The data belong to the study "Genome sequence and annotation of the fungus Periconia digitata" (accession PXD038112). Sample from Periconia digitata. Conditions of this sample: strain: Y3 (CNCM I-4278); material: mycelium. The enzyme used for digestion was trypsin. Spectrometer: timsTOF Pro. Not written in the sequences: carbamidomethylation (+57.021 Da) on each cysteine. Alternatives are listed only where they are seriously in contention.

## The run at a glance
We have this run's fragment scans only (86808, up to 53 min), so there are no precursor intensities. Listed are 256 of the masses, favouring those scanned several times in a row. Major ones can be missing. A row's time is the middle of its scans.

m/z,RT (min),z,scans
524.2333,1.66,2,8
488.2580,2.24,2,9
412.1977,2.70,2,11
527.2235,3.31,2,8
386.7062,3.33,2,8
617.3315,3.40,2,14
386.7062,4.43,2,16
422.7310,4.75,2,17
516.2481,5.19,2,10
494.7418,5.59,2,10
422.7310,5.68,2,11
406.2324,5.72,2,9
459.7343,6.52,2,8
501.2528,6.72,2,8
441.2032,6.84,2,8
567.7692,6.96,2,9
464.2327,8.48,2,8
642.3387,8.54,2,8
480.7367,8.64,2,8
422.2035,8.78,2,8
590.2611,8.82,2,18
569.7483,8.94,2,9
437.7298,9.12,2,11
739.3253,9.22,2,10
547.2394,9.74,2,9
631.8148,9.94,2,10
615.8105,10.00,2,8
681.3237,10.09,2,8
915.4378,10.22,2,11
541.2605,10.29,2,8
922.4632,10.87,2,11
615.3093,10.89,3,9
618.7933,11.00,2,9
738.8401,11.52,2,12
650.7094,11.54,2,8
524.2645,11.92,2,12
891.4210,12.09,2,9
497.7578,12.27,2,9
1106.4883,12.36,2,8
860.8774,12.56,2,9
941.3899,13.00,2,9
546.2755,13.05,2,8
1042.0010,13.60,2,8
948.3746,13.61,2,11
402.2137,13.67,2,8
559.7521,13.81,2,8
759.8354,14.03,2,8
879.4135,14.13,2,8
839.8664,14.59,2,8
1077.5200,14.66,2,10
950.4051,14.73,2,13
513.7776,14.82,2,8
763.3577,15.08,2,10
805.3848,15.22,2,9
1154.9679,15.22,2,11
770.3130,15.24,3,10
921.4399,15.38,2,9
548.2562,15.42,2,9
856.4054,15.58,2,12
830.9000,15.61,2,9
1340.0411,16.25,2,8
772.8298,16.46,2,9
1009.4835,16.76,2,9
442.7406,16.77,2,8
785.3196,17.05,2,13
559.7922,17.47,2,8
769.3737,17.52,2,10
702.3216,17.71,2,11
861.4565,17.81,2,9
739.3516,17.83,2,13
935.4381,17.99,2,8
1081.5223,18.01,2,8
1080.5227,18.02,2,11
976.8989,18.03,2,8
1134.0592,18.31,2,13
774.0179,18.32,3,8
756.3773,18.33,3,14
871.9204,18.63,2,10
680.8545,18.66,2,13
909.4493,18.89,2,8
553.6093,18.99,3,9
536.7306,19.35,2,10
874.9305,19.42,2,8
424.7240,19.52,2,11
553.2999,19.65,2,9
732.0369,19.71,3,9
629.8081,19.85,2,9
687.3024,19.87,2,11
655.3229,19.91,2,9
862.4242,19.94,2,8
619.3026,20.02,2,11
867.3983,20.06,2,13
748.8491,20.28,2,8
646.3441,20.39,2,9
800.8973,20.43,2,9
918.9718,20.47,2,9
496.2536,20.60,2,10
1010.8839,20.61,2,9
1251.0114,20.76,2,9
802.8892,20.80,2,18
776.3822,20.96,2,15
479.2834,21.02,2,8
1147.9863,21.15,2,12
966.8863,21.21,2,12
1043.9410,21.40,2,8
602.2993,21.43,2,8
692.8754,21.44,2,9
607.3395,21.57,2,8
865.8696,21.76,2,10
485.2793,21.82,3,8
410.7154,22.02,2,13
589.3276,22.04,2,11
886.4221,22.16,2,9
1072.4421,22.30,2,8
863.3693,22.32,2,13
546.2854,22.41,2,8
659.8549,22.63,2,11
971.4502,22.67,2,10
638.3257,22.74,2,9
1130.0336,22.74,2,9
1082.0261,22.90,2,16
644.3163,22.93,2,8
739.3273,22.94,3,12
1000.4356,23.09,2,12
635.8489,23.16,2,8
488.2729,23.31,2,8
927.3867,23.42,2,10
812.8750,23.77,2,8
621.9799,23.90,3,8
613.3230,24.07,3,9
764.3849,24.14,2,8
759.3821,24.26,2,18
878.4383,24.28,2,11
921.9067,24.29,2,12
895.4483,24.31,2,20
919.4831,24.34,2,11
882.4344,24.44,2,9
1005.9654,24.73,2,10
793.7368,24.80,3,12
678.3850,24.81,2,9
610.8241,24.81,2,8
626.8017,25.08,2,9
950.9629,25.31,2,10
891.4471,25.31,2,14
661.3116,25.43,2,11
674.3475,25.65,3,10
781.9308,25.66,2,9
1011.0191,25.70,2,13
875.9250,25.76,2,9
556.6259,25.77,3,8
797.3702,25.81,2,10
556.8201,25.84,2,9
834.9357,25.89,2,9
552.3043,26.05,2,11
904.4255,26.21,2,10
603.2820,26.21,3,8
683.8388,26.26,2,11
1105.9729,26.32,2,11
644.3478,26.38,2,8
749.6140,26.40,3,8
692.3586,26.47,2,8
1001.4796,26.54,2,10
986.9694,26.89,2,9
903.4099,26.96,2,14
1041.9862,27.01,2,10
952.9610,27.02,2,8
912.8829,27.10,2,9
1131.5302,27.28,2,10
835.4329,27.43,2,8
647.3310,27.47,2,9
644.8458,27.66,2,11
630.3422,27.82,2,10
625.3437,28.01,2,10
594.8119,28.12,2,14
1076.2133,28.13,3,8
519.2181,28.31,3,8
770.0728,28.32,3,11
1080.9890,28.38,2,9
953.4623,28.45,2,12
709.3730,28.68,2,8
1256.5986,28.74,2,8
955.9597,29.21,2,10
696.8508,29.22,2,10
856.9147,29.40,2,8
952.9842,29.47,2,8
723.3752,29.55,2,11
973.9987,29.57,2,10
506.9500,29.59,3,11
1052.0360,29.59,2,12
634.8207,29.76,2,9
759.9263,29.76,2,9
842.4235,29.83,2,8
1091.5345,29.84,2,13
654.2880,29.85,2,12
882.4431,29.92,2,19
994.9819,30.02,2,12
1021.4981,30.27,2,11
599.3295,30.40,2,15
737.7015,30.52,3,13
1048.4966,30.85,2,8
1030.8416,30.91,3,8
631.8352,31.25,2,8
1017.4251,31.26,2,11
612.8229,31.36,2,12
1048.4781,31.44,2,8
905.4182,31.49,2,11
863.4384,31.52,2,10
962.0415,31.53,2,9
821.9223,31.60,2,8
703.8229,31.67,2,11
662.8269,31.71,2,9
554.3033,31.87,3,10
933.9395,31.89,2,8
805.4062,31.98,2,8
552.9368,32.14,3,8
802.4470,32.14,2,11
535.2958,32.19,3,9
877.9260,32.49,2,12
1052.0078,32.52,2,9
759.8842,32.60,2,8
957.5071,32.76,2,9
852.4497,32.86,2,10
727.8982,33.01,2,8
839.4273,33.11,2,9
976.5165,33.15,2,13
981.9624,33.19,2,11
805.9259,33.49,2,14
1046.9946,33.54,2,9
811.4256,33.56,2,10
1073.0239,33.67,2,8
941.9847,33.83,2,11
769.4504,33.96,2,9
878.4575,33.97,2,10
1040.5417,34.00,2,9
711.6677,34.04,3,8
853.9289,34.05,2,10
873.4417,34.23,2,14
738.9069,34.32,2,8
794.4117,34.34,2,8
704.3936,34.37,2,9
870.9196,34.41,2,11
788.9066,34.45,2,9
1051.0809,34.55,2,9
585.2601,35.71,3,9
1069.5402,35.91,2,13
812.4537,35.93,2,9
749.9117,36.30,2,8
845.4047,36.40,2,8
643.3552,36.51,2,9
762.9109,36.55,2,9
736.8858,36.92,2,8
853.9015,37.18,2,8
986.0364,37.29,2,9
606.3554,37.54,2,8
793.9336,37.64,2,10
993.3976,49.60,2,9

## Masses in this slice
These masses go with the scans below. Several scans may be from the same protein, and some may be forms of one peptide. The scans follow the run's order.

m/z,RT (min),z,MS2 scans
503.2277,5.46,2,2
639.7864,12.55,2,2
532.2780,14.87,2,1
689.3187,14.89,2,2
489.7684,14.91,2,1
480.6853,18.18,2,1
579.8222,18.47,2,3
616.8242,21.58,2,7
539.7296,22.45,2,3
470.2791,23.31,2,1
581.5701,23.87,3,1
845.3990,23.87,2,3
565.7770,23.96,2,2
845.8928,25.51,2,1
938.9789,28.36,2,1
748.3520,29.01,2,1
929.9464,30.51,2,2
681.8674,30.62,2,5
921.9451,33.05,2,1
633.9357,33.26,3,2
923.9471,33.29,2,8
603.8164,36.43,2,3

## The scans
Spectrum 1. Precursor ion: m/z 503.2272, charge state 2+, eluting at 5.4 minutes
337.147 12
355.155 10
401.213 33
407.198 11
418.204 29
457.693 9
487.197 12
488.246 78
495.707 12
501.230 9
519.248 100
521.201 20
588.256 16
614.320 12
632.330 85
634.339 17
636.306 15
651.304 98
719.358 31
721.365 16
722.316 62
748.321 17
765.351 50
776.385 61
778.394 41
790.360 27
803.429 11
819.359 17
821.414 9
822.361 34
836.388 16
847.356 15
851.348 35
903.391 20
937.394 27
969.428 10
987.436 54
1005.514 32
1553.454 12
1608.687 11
Candidate peptides:
1) GGDGSLTGADR | high
From: ATP-dependent 6-phosphofructokinase (PDIGIT_LOCUS13410, A0A9W4XTN0)
Annotated peaks:
418.204 y4
501.230 y5-H2O
519.248 y5
588.256 b7
614.320 y6-H2O
632.330 y6
719.358 y7
776.385 y8

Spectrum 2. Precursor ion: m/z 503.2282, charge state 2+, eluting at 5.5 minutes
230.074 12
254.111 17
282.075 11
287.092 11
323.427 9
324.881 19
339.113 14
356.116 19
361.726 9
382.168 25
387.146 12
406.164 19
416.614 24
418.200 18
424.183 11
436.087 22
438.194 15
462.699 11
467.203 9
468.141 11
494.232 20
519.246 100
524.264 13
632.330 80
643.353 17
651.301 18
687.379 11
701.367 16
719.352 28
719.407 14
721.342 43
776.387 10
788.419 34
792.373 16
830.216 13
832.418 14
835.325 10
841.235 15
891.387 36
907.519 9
The same precursor as scan 1 and at about the same time. Recurring here: scan 1's y4, y5, y6 and y8.
Candidate peptides:
1) GGDGSLTGADR | fairly high
From: ATP-dependent 6-phosphofructokinase (PDIGIT_LOCUS13410, A0A9W4XTN0)
Annotated peaks:
230.074 b3
287.092 b4
356.116 b5-H2O
418.200 y4
519.246 y5
632.330 y6
776.387 y8

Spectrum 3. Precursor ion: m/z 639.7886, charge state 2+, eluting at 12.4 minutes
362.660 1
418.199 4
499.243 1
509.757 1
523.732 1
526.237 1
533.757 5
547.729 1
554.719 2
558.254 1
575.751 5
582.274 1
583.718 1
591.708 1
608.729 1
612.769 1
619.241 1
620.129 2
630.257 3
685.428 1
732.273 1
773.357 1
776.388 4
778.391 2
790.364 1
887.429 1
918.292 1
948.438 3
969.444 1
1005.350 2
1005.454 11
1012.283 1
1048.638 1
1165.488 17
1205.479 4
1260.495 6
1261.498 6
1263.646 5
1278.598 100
Candidate peptides:
1) ICGGDGSLTGADR | fairly high
From: ATP-dependent 6-phosphofructokinase (PDIGIT_LOCUS13410, A0A9W4XTN0)
Annotated peaks:
418.199 y4
776.388 y8
948.438 y10
1005.454 y11
1165.488 y12

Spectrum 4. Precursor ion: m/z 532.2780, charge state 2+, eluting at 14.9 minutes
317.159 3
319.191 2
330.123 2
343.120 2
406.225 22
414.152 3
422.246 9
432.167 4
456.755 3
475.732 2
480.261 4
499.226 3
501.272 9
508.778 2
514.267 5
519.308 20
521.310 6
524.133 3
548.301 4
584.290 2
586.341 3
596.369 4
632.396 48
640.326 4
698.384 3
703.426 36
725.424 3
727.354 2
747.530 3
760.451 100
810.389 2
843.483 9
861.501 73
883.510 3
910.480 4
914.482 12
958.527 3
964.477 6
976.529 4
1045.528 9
Candidate peptides:
1) SDTGALISTAK | high
From: Thiamine phosphate synthase/TenI domain-containing protein (PDIGIT_LOCUS7823, A0A9W4UF23)
Annotated peaks:
319.191 y3
343.120 b4-H2O
406.225 y4
414.152 b5-H2O
422.246 y9-H2O²⁺
432.167 b5
480.261 y10-NH3²⁺
519.308 y5
632.396 y6
640.326 b7-H2O
703.426 y7
727.354 b8-H2O
760.451 y8
843.483 y9-H2O
861.501 y9
958.527 y10-H2O
976.529 y10

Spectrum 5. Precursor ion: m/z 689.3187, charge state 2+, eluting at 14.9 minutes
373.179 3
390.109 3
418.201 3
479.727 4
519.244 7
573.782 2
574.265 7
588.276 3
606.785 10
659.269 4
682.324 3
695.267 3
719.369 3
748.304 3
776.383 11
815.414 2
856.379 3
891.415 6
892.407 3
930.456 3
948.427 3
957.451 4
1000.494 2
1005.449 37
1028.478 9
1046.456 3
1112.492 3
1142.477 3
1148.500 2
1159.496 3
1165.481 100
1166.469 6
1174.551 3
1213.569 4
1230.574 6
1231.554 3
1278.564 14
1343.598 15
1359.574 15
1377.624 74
Against scan 3, the neutral mass is about 99.06 Da heavier. Shared peaks include scan 3's y4, y8, y10, y11 and y12.
Candidate peptides:
1) VICGGDGSLTGADR | high
From: ATP-dependent 6-phosphofructokinase (PDIGIT_LOCUS13410, A0A9W4XTN0)
Annotated peaks:
418.201 y4
519.244 y5
659.269 b7
719.369 y7
776.383 y8
891.415 y9
948.427 y10
1005.449 y11
1165.481 y12
1278.564 y13
1377.624 precursor

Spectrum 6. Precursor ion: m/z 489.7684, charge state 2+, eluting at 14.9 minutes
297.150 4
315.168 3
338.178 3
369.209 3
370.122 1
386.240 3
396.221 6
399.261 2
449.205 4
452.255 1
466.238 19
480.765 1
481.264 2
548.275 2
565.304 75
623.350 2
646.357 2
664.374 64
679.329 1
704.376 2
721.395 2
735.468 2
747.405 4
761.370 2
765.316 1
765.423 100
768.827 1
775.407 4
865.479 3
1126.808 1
Candidate peptides:
1) GGVTVVQYR | high
From: Thiamine phosphate synthase/TenI domain-containing protein (PDIGIT_LOCUS7823, A0A9W4UF23)
Annotated peaks:
297.150 b4-H2O
315.168 b4
338.178 y2
396.221 b5-H2O
399.261 internal VTVV
449.205 y3-NH3
452.255 y8-H2O²⁺
466.238 y3
480.765 precursor-H2O²⁺
481.264 precursor-NH3²⁺
548.275 y4-NH3
565.304 y4
623.350 b7-H2O
664.374 y5
747.405 y6-H2O
765.423 y6

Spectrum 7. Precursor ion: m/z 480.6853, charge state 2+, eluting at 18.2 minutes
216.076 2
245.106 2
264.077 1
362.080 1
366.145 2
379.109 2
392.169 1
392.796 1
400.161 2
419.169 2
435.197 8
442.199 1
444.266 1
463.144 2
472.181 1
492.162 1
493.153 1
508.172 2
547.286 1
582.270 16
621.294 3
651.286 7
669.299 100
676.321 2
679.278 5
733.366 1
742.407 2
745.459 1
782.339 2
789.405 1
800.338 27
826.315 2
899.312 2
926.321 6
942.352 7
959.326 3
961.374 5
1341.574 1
Candidate peptides:
1) CMSFMER | high
From: ATP-dependent 6-phosphofructokinase (PDIGIT_LOCUS13410, A0A9W4XTN0)
Annotated peaks:
366.145 internal MSF
379.109 b3
435.197 y3
582.270 y4
651.286 y5-H2O
669.299 y5
800.338 y6

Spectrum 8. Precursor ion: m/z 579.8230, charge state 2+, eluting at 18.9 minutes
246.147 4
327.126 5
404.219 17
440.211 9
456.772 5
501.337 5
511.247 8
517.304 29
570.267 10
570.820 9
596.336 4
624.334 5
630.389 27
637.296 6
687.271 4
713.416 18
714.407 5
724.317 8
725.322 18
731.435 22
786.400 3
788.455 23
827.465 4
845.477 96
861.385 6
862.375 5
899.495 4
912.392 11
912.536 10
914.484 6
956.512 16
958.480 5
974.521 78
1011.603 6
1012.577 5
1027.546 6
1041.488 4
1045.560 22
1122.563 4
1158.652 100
Candidate peptides:
1) LAEGGTIIGTAR | high
From: ATP-dependent 6-phosphofructokinase (PDIGIT_LOCUS13410, A0A9W4XTN0)
Annotated peaks:
404.219 y4
511.247 b6-H2O
517.304 y5
570.820 precursor-H2O²⁺
624.334 b7-H2O
630.389 y6
714.407 y7-NH3
731.435 y7
788.455 y8
827.465 y9-H2O
845.477 y9
956.512 y10-H2O
974.521 y10
1027.546 y11-H2O
1045.560 y11

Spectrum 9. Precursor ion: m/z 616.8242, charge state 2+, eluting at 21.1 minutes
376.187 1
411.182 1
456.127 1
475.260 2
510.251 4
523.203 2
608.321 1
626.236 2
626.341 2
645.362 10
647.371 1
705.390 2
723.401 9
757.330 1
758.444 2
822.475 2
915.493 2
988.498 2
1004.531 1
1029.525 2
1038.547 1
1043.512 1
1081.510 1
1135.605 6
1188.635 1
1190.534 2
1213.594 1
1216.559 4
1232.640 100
Candidate peptides:
1) PPTDVPPPLDGK | high
From: ATP-dependent 6-phosphofructokinase (PDIGIT_LOCUS13410, A0A9W4XTN0)
Annotated peaks:
411.182 b4
510.251 b5
608.321 precursor-NH3²⁺
626.341 y6
705.390 y7-H2O
723.401 y7
822.475 y8
1029.525 b10
1038.547 y10
1135.605 y11

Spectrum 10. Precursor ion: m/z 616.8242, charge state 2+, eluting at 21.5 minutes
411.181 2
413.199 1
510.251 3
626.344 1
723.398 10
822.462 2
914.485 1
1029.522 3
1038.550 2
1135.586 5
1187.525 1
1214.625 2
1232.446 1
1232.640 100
Same precursor as scan 9 and at about the same time. Shared peaks include scan 9's b4, b5, b10, y6, y7, y8, y10 and y11.
Candidate peptides:
1) PPTDVPPPLDGK | high
From: ATP-dependent 6-phosphofructokinase (PDIGIT_LOCUS13410, A0A9W4XTN0)
Annotated peaks:
411.181 b4
413.199 internal PTDV
510.251 b5
626.344 y6
723.398 y7
822.462 y8
914.485 b9
1029.522 b10
1038.550 y10
1135.586 y11
1232.640 precursor

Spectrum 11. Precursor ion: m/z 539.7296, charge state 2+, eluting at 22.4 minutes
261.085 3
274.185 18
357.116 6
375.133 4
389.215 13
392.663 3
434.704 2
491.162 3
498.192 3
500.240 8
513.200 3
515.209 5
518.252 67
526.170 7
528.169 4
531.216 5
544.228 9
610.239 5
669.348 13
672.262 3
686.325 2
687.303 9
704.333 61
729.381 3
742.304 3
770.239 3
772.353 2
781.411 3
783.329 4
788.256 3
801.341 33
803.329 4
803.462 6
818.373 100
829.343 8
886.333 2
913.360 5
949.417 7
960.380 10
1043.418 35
Candidate peptides:
1) EMNWEDVR | high
From: ATP-dependent 6-phosphofructokinase (PDIGIT_LOCUS13410, A0A9W4XTN0)
Annotated peaks:
274.185 y2
357.116 b3-H2O
375.133 b3
389.215 y3
500.240 y4-H2O
518.252 y4
531.216 precursor-NH3²⁺
686.325 y5-H2O
687.303 y5-NH3
704.333 y5
788.256 b6-NH3
801.341 y6-NH3
818.373 y6
886.333 b7-H2O
949.417 y7

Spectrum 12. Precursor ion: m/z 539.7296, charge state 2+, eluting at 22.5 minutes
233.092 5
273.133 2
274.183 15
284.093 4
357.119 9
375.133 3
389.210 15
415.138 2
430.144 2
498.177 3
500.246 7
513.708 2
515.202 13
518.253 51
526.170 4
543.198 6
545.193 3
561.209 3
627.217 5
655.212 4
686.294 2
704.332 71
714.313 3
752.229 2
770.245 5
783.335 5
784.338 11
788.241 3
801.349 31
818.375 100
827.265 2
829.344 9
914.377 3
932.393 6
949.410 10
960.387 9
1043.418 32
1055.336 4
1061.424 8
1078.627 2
Same precursor as scan 11 and at about the same time. The peaks in common include scan 11's b3, y2, y3, y4, y5, y6 and y7.
Candidate peptides:
1) EMNWEDVR | high
From: ATP-dependent 6-phosphofructokinase (PDIGIT_LOCUS13410, A0A9W4XTN0)
Annotated peaks:
233.092 a2
274.183 y2
357.119 b3-H2O
375.133 b3
389.210 y3
500.246 y4-H2O
518.253 y4
543.198 b4-H2O
545.193 internal NWED
561.209 b4
704.332 y5
788.241 b6-NH3
801.349 y6-NH3
818.375 y6
932.393 y7-NH3
949.410 y7

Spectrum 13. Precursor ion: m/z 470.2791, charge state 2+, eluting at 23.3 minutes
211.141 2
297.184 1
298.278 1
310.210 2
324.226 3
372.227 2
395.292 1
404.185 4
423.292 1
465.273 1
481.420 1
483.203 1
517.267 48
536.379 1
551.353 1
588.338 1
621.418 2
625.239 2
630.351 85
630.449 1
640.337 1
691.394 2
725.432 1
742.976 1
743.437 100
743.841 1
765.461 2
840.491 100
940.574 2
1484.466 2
Candidate peptides:
1) VPLIINDR | high
From: Thiamine phosphate synthase/TenI domain-containing protein (PDIGIT_LOCUS7823, A0A9W4UF23)
Annotated peaks:
211.141 internal PL
310.210 b3
324.226 internal PLI
372.227 y6²⁺
404.185 y3
423.292 b4
517.267 y4
536.379 b5
551.353 internal PLIIN
630.351 y5
725.432 y6-H2O
743.437 y6
765.461 b7
840.491 y7

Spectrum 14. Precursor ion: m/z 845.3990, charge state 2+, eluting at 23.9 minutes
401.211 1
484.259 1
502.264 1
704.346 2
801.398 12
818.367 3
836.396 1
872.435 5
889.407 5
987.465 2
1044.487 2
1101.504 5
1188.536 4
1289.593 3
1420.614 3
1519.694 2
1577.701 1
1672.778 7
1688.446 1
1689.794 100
Candidate peptides:
1) IGVMTSGGDAPGMNGAVR | high
From: ATP-dependent 6-phosphofructokinase (PDIGIT_LOCUS13410, A0A9W4XTN0)
Annotated peaks:
484.259 b5-H2O
502.264 b5
704.346 y7
801.398 y8
818.367 b9
836.396 precursor-H2O²⁺
872.435 y9
889.407 b10
987.465 y10
1044.487 y11
1101.504 y12
1188.536 y13
1289.593 y14
1420.614 y15
1519.694 y16
1689.794 precursor

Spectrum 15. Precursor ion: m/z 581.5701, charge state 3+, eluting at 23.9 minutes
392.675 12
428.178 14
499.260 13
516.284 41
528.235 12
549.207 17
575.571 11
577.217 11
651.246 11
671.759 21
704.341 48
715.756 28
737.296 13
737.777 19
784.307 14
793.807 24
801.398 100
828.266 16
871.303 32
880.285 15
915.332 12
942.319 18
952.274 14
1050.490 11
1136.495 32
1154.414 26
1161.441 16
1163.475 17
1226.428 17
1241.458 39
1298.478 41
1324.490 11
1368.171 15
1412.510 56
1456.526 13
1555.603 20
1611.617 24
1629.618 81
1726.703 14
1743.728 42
Candidate peptides:
1) IGVMTSGGDAPGMNGAVR plus an iron(III) ion in place of three protons (+52.911 Da), site not determined | low
From: ATP-dependent 6-phosphofructokinase (PDIGIT_LOCUS13410, A0A9W4XTN0), if the peptide is right
Annotated peaks:
499.260 y5-NH3
516.284 y5
549.207 y11²⁺
575.571 precursor-H2O³⁺
671.759 y14²⁺
704.341 y7
801.398 y8
942.319 b10
1154.414 y12
1241.458 y13
1324.490 y14-H2O
1456.526 y15-NH3
1555.603 y16-NH3
1611.617 y17-H2O
1629.618 y17

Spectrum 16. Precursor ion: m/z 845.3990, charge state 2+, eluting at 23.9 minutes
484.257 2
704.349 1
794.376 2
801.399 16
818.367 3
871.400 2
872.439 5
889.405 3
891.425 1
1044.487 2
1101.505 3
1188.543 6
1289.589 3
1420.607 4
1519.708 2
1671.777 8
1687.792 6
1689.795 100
Same precursor as scan 14 and at about the same time. Recurring here: that scan's y8, y9, y11, y12, y13, y14, y15 and y16.
Candidate peptides:
1) IGVMTSGGDAPGMNGAVR | high
From: ATP-dependent 6-phosphofructokinase (PDIGIT_LOCUS13410, A0A9W4XTN0)
Annotated peaks:
484.257 b5-H2O
704.349 y7
801.399 y8
818.367 b9
871.400 b10-H2O
872.439 y9
889.405 b10
1044.487 y11
1101.505 y12
1188.543 y13
1289.589 y14
1420.607 y15
1519.708 y16
1689.795 precursor

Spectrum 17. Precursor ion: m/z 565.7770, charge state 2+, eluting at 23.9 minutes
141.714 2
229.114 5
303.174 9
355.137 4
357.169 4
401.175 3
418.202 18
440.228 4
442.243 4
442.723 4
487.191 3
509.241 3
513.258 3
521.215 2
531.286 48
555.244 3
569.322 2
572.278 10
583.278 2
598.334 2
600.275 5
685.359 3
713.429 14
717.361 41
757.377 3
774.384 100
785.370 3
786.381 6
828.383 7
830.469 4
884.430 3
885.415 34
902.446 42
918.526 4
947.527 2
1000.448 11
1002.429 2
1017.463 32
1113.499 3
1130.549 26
Candidate peptides:
1) LDQGWLDQR | high
From: Thiamine phosphate synthase/TenI domain-containing protein (PDIGIT_LOCUS7823, A0A9W4UF23)
Annotated peaks:
229.114 b2
303.174 y2
357.169 b3
401.175 y3-NH3
418.202 y3
442.723 y7-H2O²⁺
487.191 internal DQGW
509.241 y8²⁺
531.286 y4
572.278 a5
600.275 b5
717.361 y5
774.384 y6
828.383 b7
884.430 y7-H2O
885.415 y7-NH3
902.446 y7
1000.448 y8-NH3
1017.463 y8
1130.549 precursor

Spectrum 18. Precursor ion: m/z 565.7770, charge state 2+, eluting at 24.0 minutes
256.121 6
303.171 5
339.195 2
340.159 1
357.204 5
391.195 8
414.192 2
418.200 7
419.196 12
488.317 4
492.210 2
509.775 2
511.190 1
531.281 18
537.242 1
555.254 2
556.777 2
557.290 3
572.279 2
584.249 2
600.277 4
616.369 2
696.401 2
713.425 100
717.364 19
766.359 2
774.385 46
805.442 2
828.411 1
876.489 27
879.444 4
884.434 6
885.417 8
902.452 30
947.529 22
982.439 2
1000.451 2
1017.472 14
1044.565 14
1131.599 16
Same precursor as scan 17 and at about the same time. Recurring here: scan 17's b5, y2, y3, y4, y5, y6, y7 and y8.
Candidate peptides:
1) LDQGWLDQR | high
From: Thiamine phosphate synthase/TenI domain-containing protein (PDIGIT_LOCUS7823, A0A9W4UF23)
Annotated peaks:
303.171 y2
414.192 b4
418.200 y3
531.281 y4
556.777 precursor-H2O²⁺
572.279 a5
600.277 b5
717.364 y5
774.385 y6
884.434 y7-H2O
885.417 y7-NH3
902.452 y7
1000.451 y8-NH3
1017.472 y8
Likely also present: SPAYPQILSR [z=2] - y4 488.317, y6 713.425, y7 876.489, y8 947.529

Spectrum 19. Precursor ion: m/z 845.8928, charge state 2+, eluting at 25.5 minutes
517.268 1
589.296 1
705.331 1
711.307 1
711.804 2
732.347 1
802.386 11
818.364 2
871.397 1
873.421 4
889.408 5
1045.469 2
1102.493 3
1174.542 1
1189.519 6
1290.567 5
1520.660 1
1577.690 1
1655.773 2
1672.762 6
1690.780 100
Against scan 14, this peptide measures about 0.99 Da heavier. Shared peaks include scan 14's b9 and b10. Moved by the same mass: that scan's y7 to 705.331, y8 to 802.386, y9 to 873.421, y11 to 1045.469, y12 to 1102.493.
Candidate peptides:
1) IGVMTSGGDAPGMN[Deamidated]GAVR | fairly high
From: ATP-dependent 6-phosphofructokinase (PDIGIT_LOCUS13410, A0A9W4XTN0)
Annotated peaks:
517.268 y5
589.296 b6
705.331 y7
711.307 y15²⁺
711.804 y15²⁺ 13C
802.386 y8
818.364 b9
871.397 b10-H2O
873.421 y9
889.408 b10
1045.469 y11
1102.493 y12
1174.542 b13
1189.519 y13
1290.567 y14
1520.660 y16
1577.690 y17
1690.780 precursor

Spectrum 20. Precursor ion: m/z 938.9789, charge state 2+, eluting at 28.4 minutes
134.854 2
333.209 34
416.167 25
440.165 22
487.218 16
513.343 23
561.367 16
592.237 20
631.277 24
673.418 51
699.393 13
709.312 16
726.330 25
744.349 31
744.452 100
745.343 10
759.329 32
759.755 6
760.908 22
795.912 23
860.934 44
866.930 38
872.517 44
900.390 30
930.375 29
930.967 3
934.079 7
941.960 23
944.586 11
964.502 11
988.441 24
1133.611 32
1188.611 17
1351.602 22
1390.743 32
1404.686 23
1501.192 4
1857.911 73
Candidate peptides:
1) GVDSQGSLSSSQALNLVSK | fairly high
From: Thiamine phosphate synthase/TenI domain-containing protein (PDIGIT_LOCUS7823, A0A9W4UF23)
Annotated peaks:
333.209 y3
487.218 b5
631.277 b7
673.418 y6
726.330 b8-H2O
744.349 b8
744.452 y7
860.934 y17²⁺
872.517 y8
900.390 b10-H2O
1133.611 y11
1390.743 y14

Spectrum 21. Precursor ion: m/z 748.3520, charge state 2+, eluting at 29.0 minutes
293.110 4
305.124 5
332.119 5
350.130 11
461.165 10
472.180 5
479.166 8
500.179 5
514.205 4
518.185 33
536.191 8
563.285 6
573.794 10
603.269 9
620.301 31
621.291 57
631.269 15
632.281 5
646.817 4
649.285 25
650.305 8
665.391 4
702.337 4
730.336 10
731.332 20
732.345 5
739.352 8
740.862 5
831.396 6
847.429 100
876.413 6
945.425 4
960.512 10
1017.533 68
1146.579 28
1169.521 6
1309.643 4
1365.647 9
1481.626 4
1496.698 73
Candidate peptides:
1) EGYEGLVQGGDMIK | high
From: ATP-dependent 6-phosphofructokinase (PDIGIT_LOCUS13410, A0A9W4XTN0)
Annotated peaks:
293.110 internal YE
332.119 b3-H2O
350.130 b3
461.165 b4-H2O
518.185 b5-H2O
536.191 b5
563.285 y5
573.794 y11²⁺
603.269 y6-NH3
620.301 y6
631.269 b6-H2O
646.817 y12-NH3²⁺
649.285 b6
730.336 b7-H2O
731.332 y7-NH3
739.352 precursor-H2O²⁺
847.429 y8
876.413 b8
960.512 y9
1017.533 y10
1146.579 y11
1309.643 y12

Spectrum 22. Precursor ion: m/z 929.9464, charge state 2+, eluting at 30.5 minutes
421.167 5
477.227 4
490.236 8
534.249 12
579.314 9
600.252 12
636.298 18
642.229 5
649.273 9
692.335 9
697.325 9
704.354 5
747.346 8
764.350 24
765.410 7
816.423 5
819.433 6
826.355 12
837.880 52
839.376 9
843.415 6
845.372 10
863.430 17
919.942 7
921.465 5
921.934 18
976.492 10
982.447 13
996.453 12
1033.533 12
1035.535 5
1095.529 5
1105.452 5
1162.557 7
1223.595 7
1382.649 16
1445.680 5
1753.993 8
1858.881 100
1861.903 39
Candidate peptides:
1) AIYEGYEGLVQGGDM[Oxidation]IK | high
From: ATP-dependent 6-phosphofructokinase (PDIGIT_LOCUS13410, A0A9W4XTN0)
Annotated peaks:
477.227 b4
534.249 b5
636.298 y6
697.325 b6
747.346 y7-NH3
764.350 y7
826.355 b7
837.880 y15²⁺
863.430 y8
976.492 y9
996.453 b9
1033.533 y10
1095.529 b10
1162.557 y11
1223.595 b11
1382.649 y13
1858.881 precursor

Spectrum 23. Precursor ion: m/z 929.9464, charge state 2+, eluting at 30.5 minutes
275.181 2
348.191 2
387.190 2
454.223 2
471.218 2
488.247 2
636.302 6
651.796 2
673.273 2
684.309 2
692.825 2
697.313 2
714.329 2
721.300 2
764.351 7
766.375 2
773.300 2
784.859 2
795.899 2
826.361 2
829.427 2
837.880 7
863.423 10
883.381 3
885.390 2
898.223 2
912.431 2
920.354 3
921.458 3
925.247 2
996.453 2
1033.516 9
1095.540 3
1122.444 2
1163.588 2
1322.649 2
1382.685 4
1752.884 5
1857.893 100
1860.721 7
Same precursor as scan 22 and at about the same time. Recurring here: scan 22's b7, b9, b10, y6, y7, y8, y10 and y15²⁺.
Candidate peptides:
1) AIYEGYEGLVQGGDM[Oxidation]IK | high
From: ATP-dependent 6-phosphofructokinase (PDIGIT_LOCUS13410, A0A9W4XTN0)
Annotated peaks:
348.191 b3
636.302 y6
697.313 b6
764.351 y7
826.361 b7
837.880 y15²⁺
863.423 y8
883.381 b8
996.453 b9
1033.516 y10
1095.540 b10
1382.685 y13

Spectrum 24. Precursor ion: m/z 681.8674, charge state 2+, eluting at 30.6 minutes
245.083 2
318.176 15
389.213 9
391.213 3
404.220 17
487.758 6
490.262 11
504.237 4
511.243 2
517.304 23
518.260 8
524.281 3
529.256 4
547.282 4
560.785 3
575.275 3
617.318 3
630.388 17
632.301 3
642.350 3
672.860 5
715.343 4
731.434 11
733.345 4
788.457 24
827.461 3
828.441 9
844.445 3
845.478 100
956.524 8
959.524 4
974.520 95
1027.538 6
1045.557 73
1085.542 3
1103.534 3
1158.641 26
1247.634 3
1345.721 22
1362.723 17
Compared with scan 8, the neutral mass is about 204.09 Da heavier. The peaks in common include that scan's y4, y5, y6, y7, y8, y9, y10 and y11.
Candidate peptides:
1) GFLAEGGTIIGTAR | high
From: ATP-dependent 6-phosphofructokinase (PDIGIT_LOCUS13410, A0A9W4XTN0)
Annotated peaks:
318.176 b3
389.213 b4
404.220 y4
487.758 y10²⁺
490.262 a5
517.304 y5
518.260 b5
547.282 a6
575.275 b6
630.388 y6
632.301 b7
672.860 precursor-H2O²⁺
715.343 b8-H2O
731.434 y7
733.345 b8
788.457 y8
827.461 y9-H2O
828.441 y9-NH3
845.478 y9
956.524 y10-H2O
959.524 b10
974.520 y10
1027.538 y11-H2O
1045.557 y11
1158.641 y12
1362.723 precursor

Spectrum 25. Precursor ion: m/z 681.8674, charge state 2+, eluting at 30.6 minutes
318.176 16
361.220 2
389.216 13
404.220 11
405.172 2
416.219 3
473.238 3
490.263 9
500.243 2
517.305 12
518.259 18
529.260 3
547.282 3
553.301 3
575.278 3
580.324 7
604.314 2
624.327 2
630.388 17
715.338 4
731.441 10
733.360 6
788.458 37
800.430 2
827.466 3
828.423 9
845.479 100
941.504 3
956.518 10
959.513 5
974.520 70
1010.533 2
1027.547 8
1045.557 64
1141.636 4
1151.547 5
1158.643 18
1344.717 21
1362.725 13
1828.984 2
Same precursor as scan 24 and at about the same time. The peaks in common include that scan's y5, y6, y7, y8, y9, y10, y11 and y12.
Candidate peptides:
1) GFLAEGGTIIGTAR | high
From: ATP-dependent 6-phosphofructokinase (PDIGIT_LOCUS13410, A0A9W4XTN0)
Annotated peaks:
318.176 b3
361.220 a4
389.216 b4
404.220 y4
490.263 a5
500.243 b5-H2O
517.305 y5
518.259 b5
547.282 a6
575.278 b6
630.388 y6
715.338 b8-H2O
731.441 y7
788.458 y8
827.466 y9-H2O
828.423 b9-H2O
845.479 y9
941.504 b10-H2O
956.518 y10-H2O
959.513 b10
974.520 y10
1027.547 y11-H2O
1045.557 y11
1158.643 y12
1362.725 precursor

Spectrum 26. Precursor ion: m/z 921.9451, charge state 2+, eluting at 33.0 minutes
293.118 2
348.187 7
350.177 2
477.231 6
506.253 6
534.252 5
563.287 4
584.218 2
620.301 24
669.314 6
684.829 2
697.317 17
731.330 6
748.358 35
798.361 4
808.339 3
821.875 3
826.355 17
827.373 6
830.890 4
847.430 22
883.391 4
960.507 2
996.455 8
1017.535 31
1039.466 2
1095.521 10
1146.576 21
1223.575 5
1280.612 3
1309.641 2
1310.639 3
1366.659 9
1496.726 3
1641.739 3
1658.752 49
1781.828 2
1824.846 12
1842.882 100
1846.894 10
Against scan 22, the neutral mass is about 16.00 Da lighter. The peaks in common include that scan's b4, b5, b6, b7, b9, b10 and b11. Moved by the same mass: scan 22's y6 to 620.301, y7 to 748.358, y8 to 847.430, y9 to 960.507, y10 to 1017.535.
Candidate peptides:
1) AIYEGYEGLVQGGDMIK | high
From: ATP-dependent 6-phosphofructokinase (PDIGIT_LOCUS13410, A0A9W4XTN0)
Annotated peaks:
348.187 b3
477.231 b4
506.253 y4
534.252 b5
563.287 y5
620.301 y6
697.317 b6
731.330 y7-NH3
748.358 y7
798.361 a7
808.339 b7-H2O
826.355 b7
847.430 y8
883.391 b8
960.507 y9
996.455 b9
1017.535 y10
1095.521 b10
1146.576 y11
1223.575 b11
1280.612 b12
1309.641 y12
1310.639 y12 13C
1366.659 y13
1641.739 y15-NH3
1658.752 y15
1842.882 precursor

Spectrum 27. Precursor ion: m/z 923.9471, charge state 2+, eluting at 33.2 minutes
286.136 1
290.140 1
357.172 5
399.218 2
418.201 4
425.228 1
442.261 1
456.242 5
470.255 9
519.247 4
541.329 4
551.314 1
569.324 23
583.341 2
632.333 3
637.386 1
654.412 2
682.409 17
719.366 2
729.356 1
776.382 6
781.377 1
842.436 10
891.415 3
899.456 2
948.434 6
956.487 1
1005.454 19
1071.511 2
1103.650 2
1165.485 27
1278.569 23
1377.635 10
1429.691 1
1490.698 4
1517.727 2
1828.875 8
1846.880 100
Relative to scan 5, this peptide measures about 469.26 Da heavier. The peaks in common include scan 5's y5, y7, y8, y9, y10, y11, y12 and y13.
Candidate peptides:
1) GIDALVICGGDGSLTGADR | high
From: ATP-dependent 6-phosphofructokinase (PDIGIT_LOCUS13410, A0A9W4XTN0)
Annotated peaks:
286.136 b3
290.140 y2
357.172 b4
399.218 internal DALV
418.201 y4
442.261 a5
470.255 b5
519.247 y5
541.329 a6
551.314 b6-H2O
569.324 b6
632.333 y6
654.412 a7
682.409 b7
719.366 y7
776.382 y8
781.377 y16²⁺
842.436 b8
891.415 y9
899.456 b9
948.434 y10
956.487 b10
1005.454 y11
1071.511 b11
1165.485 y12
1278.569 y13
1377.635 y14
1429.691 b15
1490.698 y15
1846.880 precursor

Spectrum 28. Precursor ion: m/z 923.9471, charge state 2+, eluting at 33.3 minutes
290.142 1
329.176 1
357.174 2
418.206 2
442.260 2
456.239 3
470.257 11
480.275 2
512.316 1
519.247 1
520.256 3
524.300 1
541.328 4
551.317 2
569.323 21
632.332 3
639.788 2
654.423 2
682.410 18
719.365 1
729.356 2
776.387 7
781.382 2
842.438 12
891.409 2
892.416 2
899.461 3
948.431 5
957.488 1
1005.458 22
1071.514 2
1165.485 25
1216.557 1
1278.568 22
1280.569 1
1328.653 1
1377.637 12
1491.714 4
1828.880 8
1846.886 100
The same precursor as scan 27 and at about the same time. The peaks in common include scan 27's y8, y9, y10, y11, y12, y13, y14 and y16²⁺.
Candidate peptides:
1) GIDALVICGGDGSLTGADR | high
From: ATP-dependent 6-phosphofructokinase (PDIGIT_LOCUS13410, A0A9W4XTN0)
Annotated peaks:
290.142 y2
357.174 b4
418.206 y4
470.257 b5
519.247 y5
541.328 a6
551.317 b6-H2O
569.323 b6
632.332 y6
639.788 y13²⁺
682.410 b7
719.365 y7
776.387 y8
781.382 y16²⁺
842.438 b8
891.409 y9
899.461 b9
948.431 y10
1005.458 y11
1071.514 b11
1165.485 y12
1278.568 y13
1328.653 b14
1377.637 y14
1846.886 precursor

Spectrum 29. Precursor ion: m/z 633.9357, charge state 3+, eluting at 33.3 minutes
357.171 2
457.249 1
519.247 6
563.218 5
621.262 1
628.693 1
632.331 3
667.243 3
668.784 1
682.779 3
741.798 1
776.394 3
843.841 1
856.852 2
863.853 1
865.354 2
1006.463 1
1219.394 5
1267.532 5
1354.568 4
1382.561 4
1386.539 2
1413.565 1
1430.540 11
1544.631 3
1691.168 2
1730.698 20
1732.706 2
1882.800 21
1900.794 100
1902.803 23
Candidate peptides:
1) GIDALVICGGDGSLTGADR plus an iron(III) ion in place of three protons (+52.911 Da), site not determined | low
From: ATP-dependent 6-phosphofructokinase (PDIGIT_LOCUS13410, A0A9W4XTN0), if the peptide is right
Annotated peaks:
357.171 b4
519.247 y5
632.331 y6
776.394 y8
856.852 y17-NH3²⁺
865.354 y17²⁺
1430.540 y14

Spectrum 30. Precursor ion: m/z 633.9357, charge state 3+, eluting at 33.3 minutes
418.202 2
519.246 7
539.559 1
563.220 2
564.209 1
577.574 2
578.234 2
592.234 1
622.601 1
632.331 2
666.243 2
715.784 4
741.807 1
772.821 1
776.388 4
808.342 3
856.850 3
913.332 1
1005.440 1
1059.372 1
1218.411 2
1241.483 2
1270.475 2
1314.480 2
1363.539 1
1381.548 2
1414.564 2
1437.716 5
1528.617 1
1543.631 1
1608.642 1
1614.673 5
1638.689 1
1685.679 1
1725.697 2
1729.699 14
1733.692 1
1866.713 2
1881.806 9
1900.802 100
Against scan 27, the neutral mass is about 52.91 Da heavier. Recurring here: that scan's y4, y5, y6 and y8. Moved by the same mass: that scan's y12 to 1218.411, y15 to 1543.631.
Candidate peptides:
1) GIDALVICGGDGSLTGADR, carrying an iron(III) ion in place of three protons (+52.911 Da) at an undetermined site | fairly high
From: ATP-dependent 6-phosphofructokinase (PDIGIT_LOCUS13410, A0A9W4XTN0)
Annotated peaks:
418.202 y4
519.246 y5
632.331 y6
666.243 y13²⁺
715.784 y14²⁺
776.388 y8
856.850 y17-NH3²⁺
1218.411 y12
1314.480 y13-NH3
1363.539 b14-H2O
1381.548 b14
1543.631 y15
1614.673 y16
1725.697 b18
1729.699 y17

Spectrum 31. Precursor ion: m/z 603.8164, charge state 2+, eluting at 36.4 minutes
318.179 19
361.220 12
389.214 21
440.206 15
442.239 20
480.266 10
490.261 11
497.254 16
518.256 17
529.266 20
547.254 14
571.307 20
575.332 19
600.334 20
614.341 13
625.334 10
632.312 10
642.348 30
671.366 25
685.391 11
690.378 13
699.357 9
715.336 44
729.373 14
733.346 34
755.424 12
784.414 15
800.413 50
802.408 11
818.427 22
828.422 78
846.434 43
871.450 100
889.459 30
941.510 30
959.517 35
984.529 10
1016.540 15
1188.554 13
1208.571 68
Against scan 24, the neutral mass is about 156.10 Da lighter. The peaks in common include scan 24's b3, b4, b5, b7, b8 and b10. Moved by the same mass: scan 24's y7 to 575.332 (y6 here), y10 to 818.427 (y9 here), y11 to 889.459 (y10 here).
Candidate peptides:
1) GFLAEGGTIIGTA | high
From: ATP-dependent 6-phosphofructokinase (PDIGIT_LOCUS13410, A0A9W4XTN0)
Annotated peaks:
318.179 b3
361.220 a4
389.214 b4
490.261 a5
518.256 b5
575.332 y6
614.341 y7-H2O
632.312 b7
671.366 y8-H2O
715.336 b8-H2O
733.346 b8
800.413 y9-H2O
818.427 y9
828.422 b9-H2O
846.434 b9
871.450 y10-H2O
889.459 y10
941.510 b10-H2O
959.517 b10
984.529 y11-H2O
1016.540 b11

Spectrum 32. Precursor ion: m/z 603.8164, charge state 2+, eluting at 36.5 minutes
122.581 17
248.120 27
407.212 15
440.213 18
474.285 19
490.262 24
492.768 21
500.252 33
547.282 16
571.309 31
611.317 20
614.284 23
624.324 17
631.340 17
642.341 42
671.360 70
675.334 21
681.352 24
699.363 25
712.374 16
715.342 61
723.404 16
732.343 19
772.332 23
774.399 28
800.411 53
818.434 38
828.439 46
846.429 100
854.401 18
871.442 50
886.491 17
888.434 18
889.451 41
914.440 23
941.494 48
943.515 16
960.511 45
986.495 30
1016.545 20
The same precursor as scan 31 and at about the same time. The peaks in common include that scan's b9, b11, y9 and y10.
Candidate peptides:
1) GFLAEGGTIIGTA | high
From: ATP-dependent 6-phosphofructokinase (PDIGIT_LOCUS13410, A0A9W4XTN0)
Annotated peaks:
248.120 y3
474.285 y5
500.252 b5-H2O
614.284 b7-H2O
671.360 y8-H2O
715.342 b8-H2O
800.411 y9-H2O
818.434 y9
828.439 b9-H2O
846.429 b9
871.442 y10-H2O
889.451 y10
941.494 b10-H2O
1016.545 b11

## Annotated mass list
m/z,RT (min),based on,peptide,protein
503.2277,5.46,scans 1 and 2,GGDGSLTGADR,ATP-dependent 6-phosphofructokinase (A0A9W4XTN0)
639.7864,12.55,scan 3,ICGGDGSLTGADR,ATP-dependent 6-phosphofructokinase (A0A9W4XTN0)
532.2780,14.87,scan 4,SDTGALISTAK,Thiamine phosphate synthase/TenI domain-containing protein (A0A9W4UF23)
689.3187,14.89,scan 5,VICGGDGSLTGADR,ATP-dependent 6-phosphofructokinase (A0A9W4XTN0)
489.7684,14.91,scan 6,GGVTVVQYR,Thiamine phosphate synthase/TenI domain-containing protein (A0A9W4UF23)
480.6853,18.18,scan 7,CMSFMER,ATP-dependent 6-phosphofructokinase (A0A9W4XTN0)
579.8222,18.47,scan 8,LAEGGTIIGTAR,ATP-dependent 6-phosphofructokinase (A0A9W4XTN0)
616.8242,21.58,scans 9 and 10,PPTDVPPPLDGK,ATP-dependent 6-phosphofructokinase (A0A9W4XTN0)
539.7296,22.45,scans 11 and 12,EMNWEDVR,ATP-dependent 6-phosphofructokinase (A0A9W4XTN0)
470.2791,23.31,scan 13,VPLIINDR,Thiamine phosphate synthase/TenI domain-containing protein (A0A9W4UF23)
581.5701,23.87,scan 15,"IGVMTSGGDAPGMNGAVR and an iron(III) ion in place of three protons (+52.911 Da), position not fixed by the fragments (only a guess)","ATP-dependent 6-phosphofructokinase (A0A9W4XTN0), if the peptide is right"
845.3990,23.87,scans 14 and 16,IGVMTSGGDAPGMNGAVR,ATP-dependent 6-phosphofructokinase (A0A9W4XTN0)
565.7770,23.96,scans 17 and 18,LDQGWLDQR,Thiamine phosphate synthase/TenI domain-containing protein (A0A9W4UF23)
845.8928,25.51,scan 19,IGVMTSGGDAPGMN[Deamidated]GAVR,ATP-dependent 6-phosphofructokinase (A0A9W4XTN0)
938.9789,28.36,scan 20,GVDSQGSLSSSQALNLVSK,Thiamine phosphate synthase/TenI domain-containing protein (A0A9W4UF23)
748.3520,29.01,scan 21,EGYEGLVQGGDMIK,ATP-dependent 6-phosphofructokinase (A0A9W4XTN0)
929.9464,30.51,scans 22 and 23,AIYEGYEGLVQGGDM[Oxidation]IK,ATP-dependent 6-phosphofructokinase (A0A9W4XTN0)
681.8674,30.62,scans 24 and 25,GFLAEGGTIIGTAR,ATP-dependent 6-phosphofructokinase (A0A9W4XTN0)
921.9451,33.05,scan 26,AIYEGYEGLVQGGDMIK,ATP-dependent 6-phosphofructokinase (A0A9W4XTN0)
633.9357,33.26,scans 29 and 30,"GIDALVICGGDGSLTGADR and an iron(III) ion in place of three protons (+52.911 Da), position not fixed by the fragments",ATP-dependent 6-phosphofructokinase (A0A9W4XTN0)
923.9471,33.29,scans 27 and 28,GIDALVICGGDGSLTGADR,ATP-dependent 6-phosphofructokinase (A0A9W4XTN0)
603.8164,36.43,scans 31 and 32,GFLAEGGTIIGTA,ATP-dependent 6-phosphofructokinase (A0A9W4XTN0)

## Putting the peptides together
- Scans 1, 2, 3, 5, 7, 8, 9, 10, 11, 12, 14, 16, 19, 21, 22, 23, 24, 25, 26, 27, 28, 30, 31 and 32: 13 peptides of ATP-dependent 6-phosphofructokinase (PDIGIT_LOCUS13410, A0A9W4XTN0). These scans cover residues 2-13, 17-34, 49-94 and 108-126 of its 771 residues. Scans 15 and 29 may belong here too.
- Scans 4, 6, 13, 17, 18 and 20: 5 peptides of Thiamine phosphate synthase/TenI domain-containing protein (PDIGIT_LOCUS7823, A0A9W4UF23). These scans cover residues 35-43, 47-57, 68-75, 399-417 and 535-543 of its 558 residues.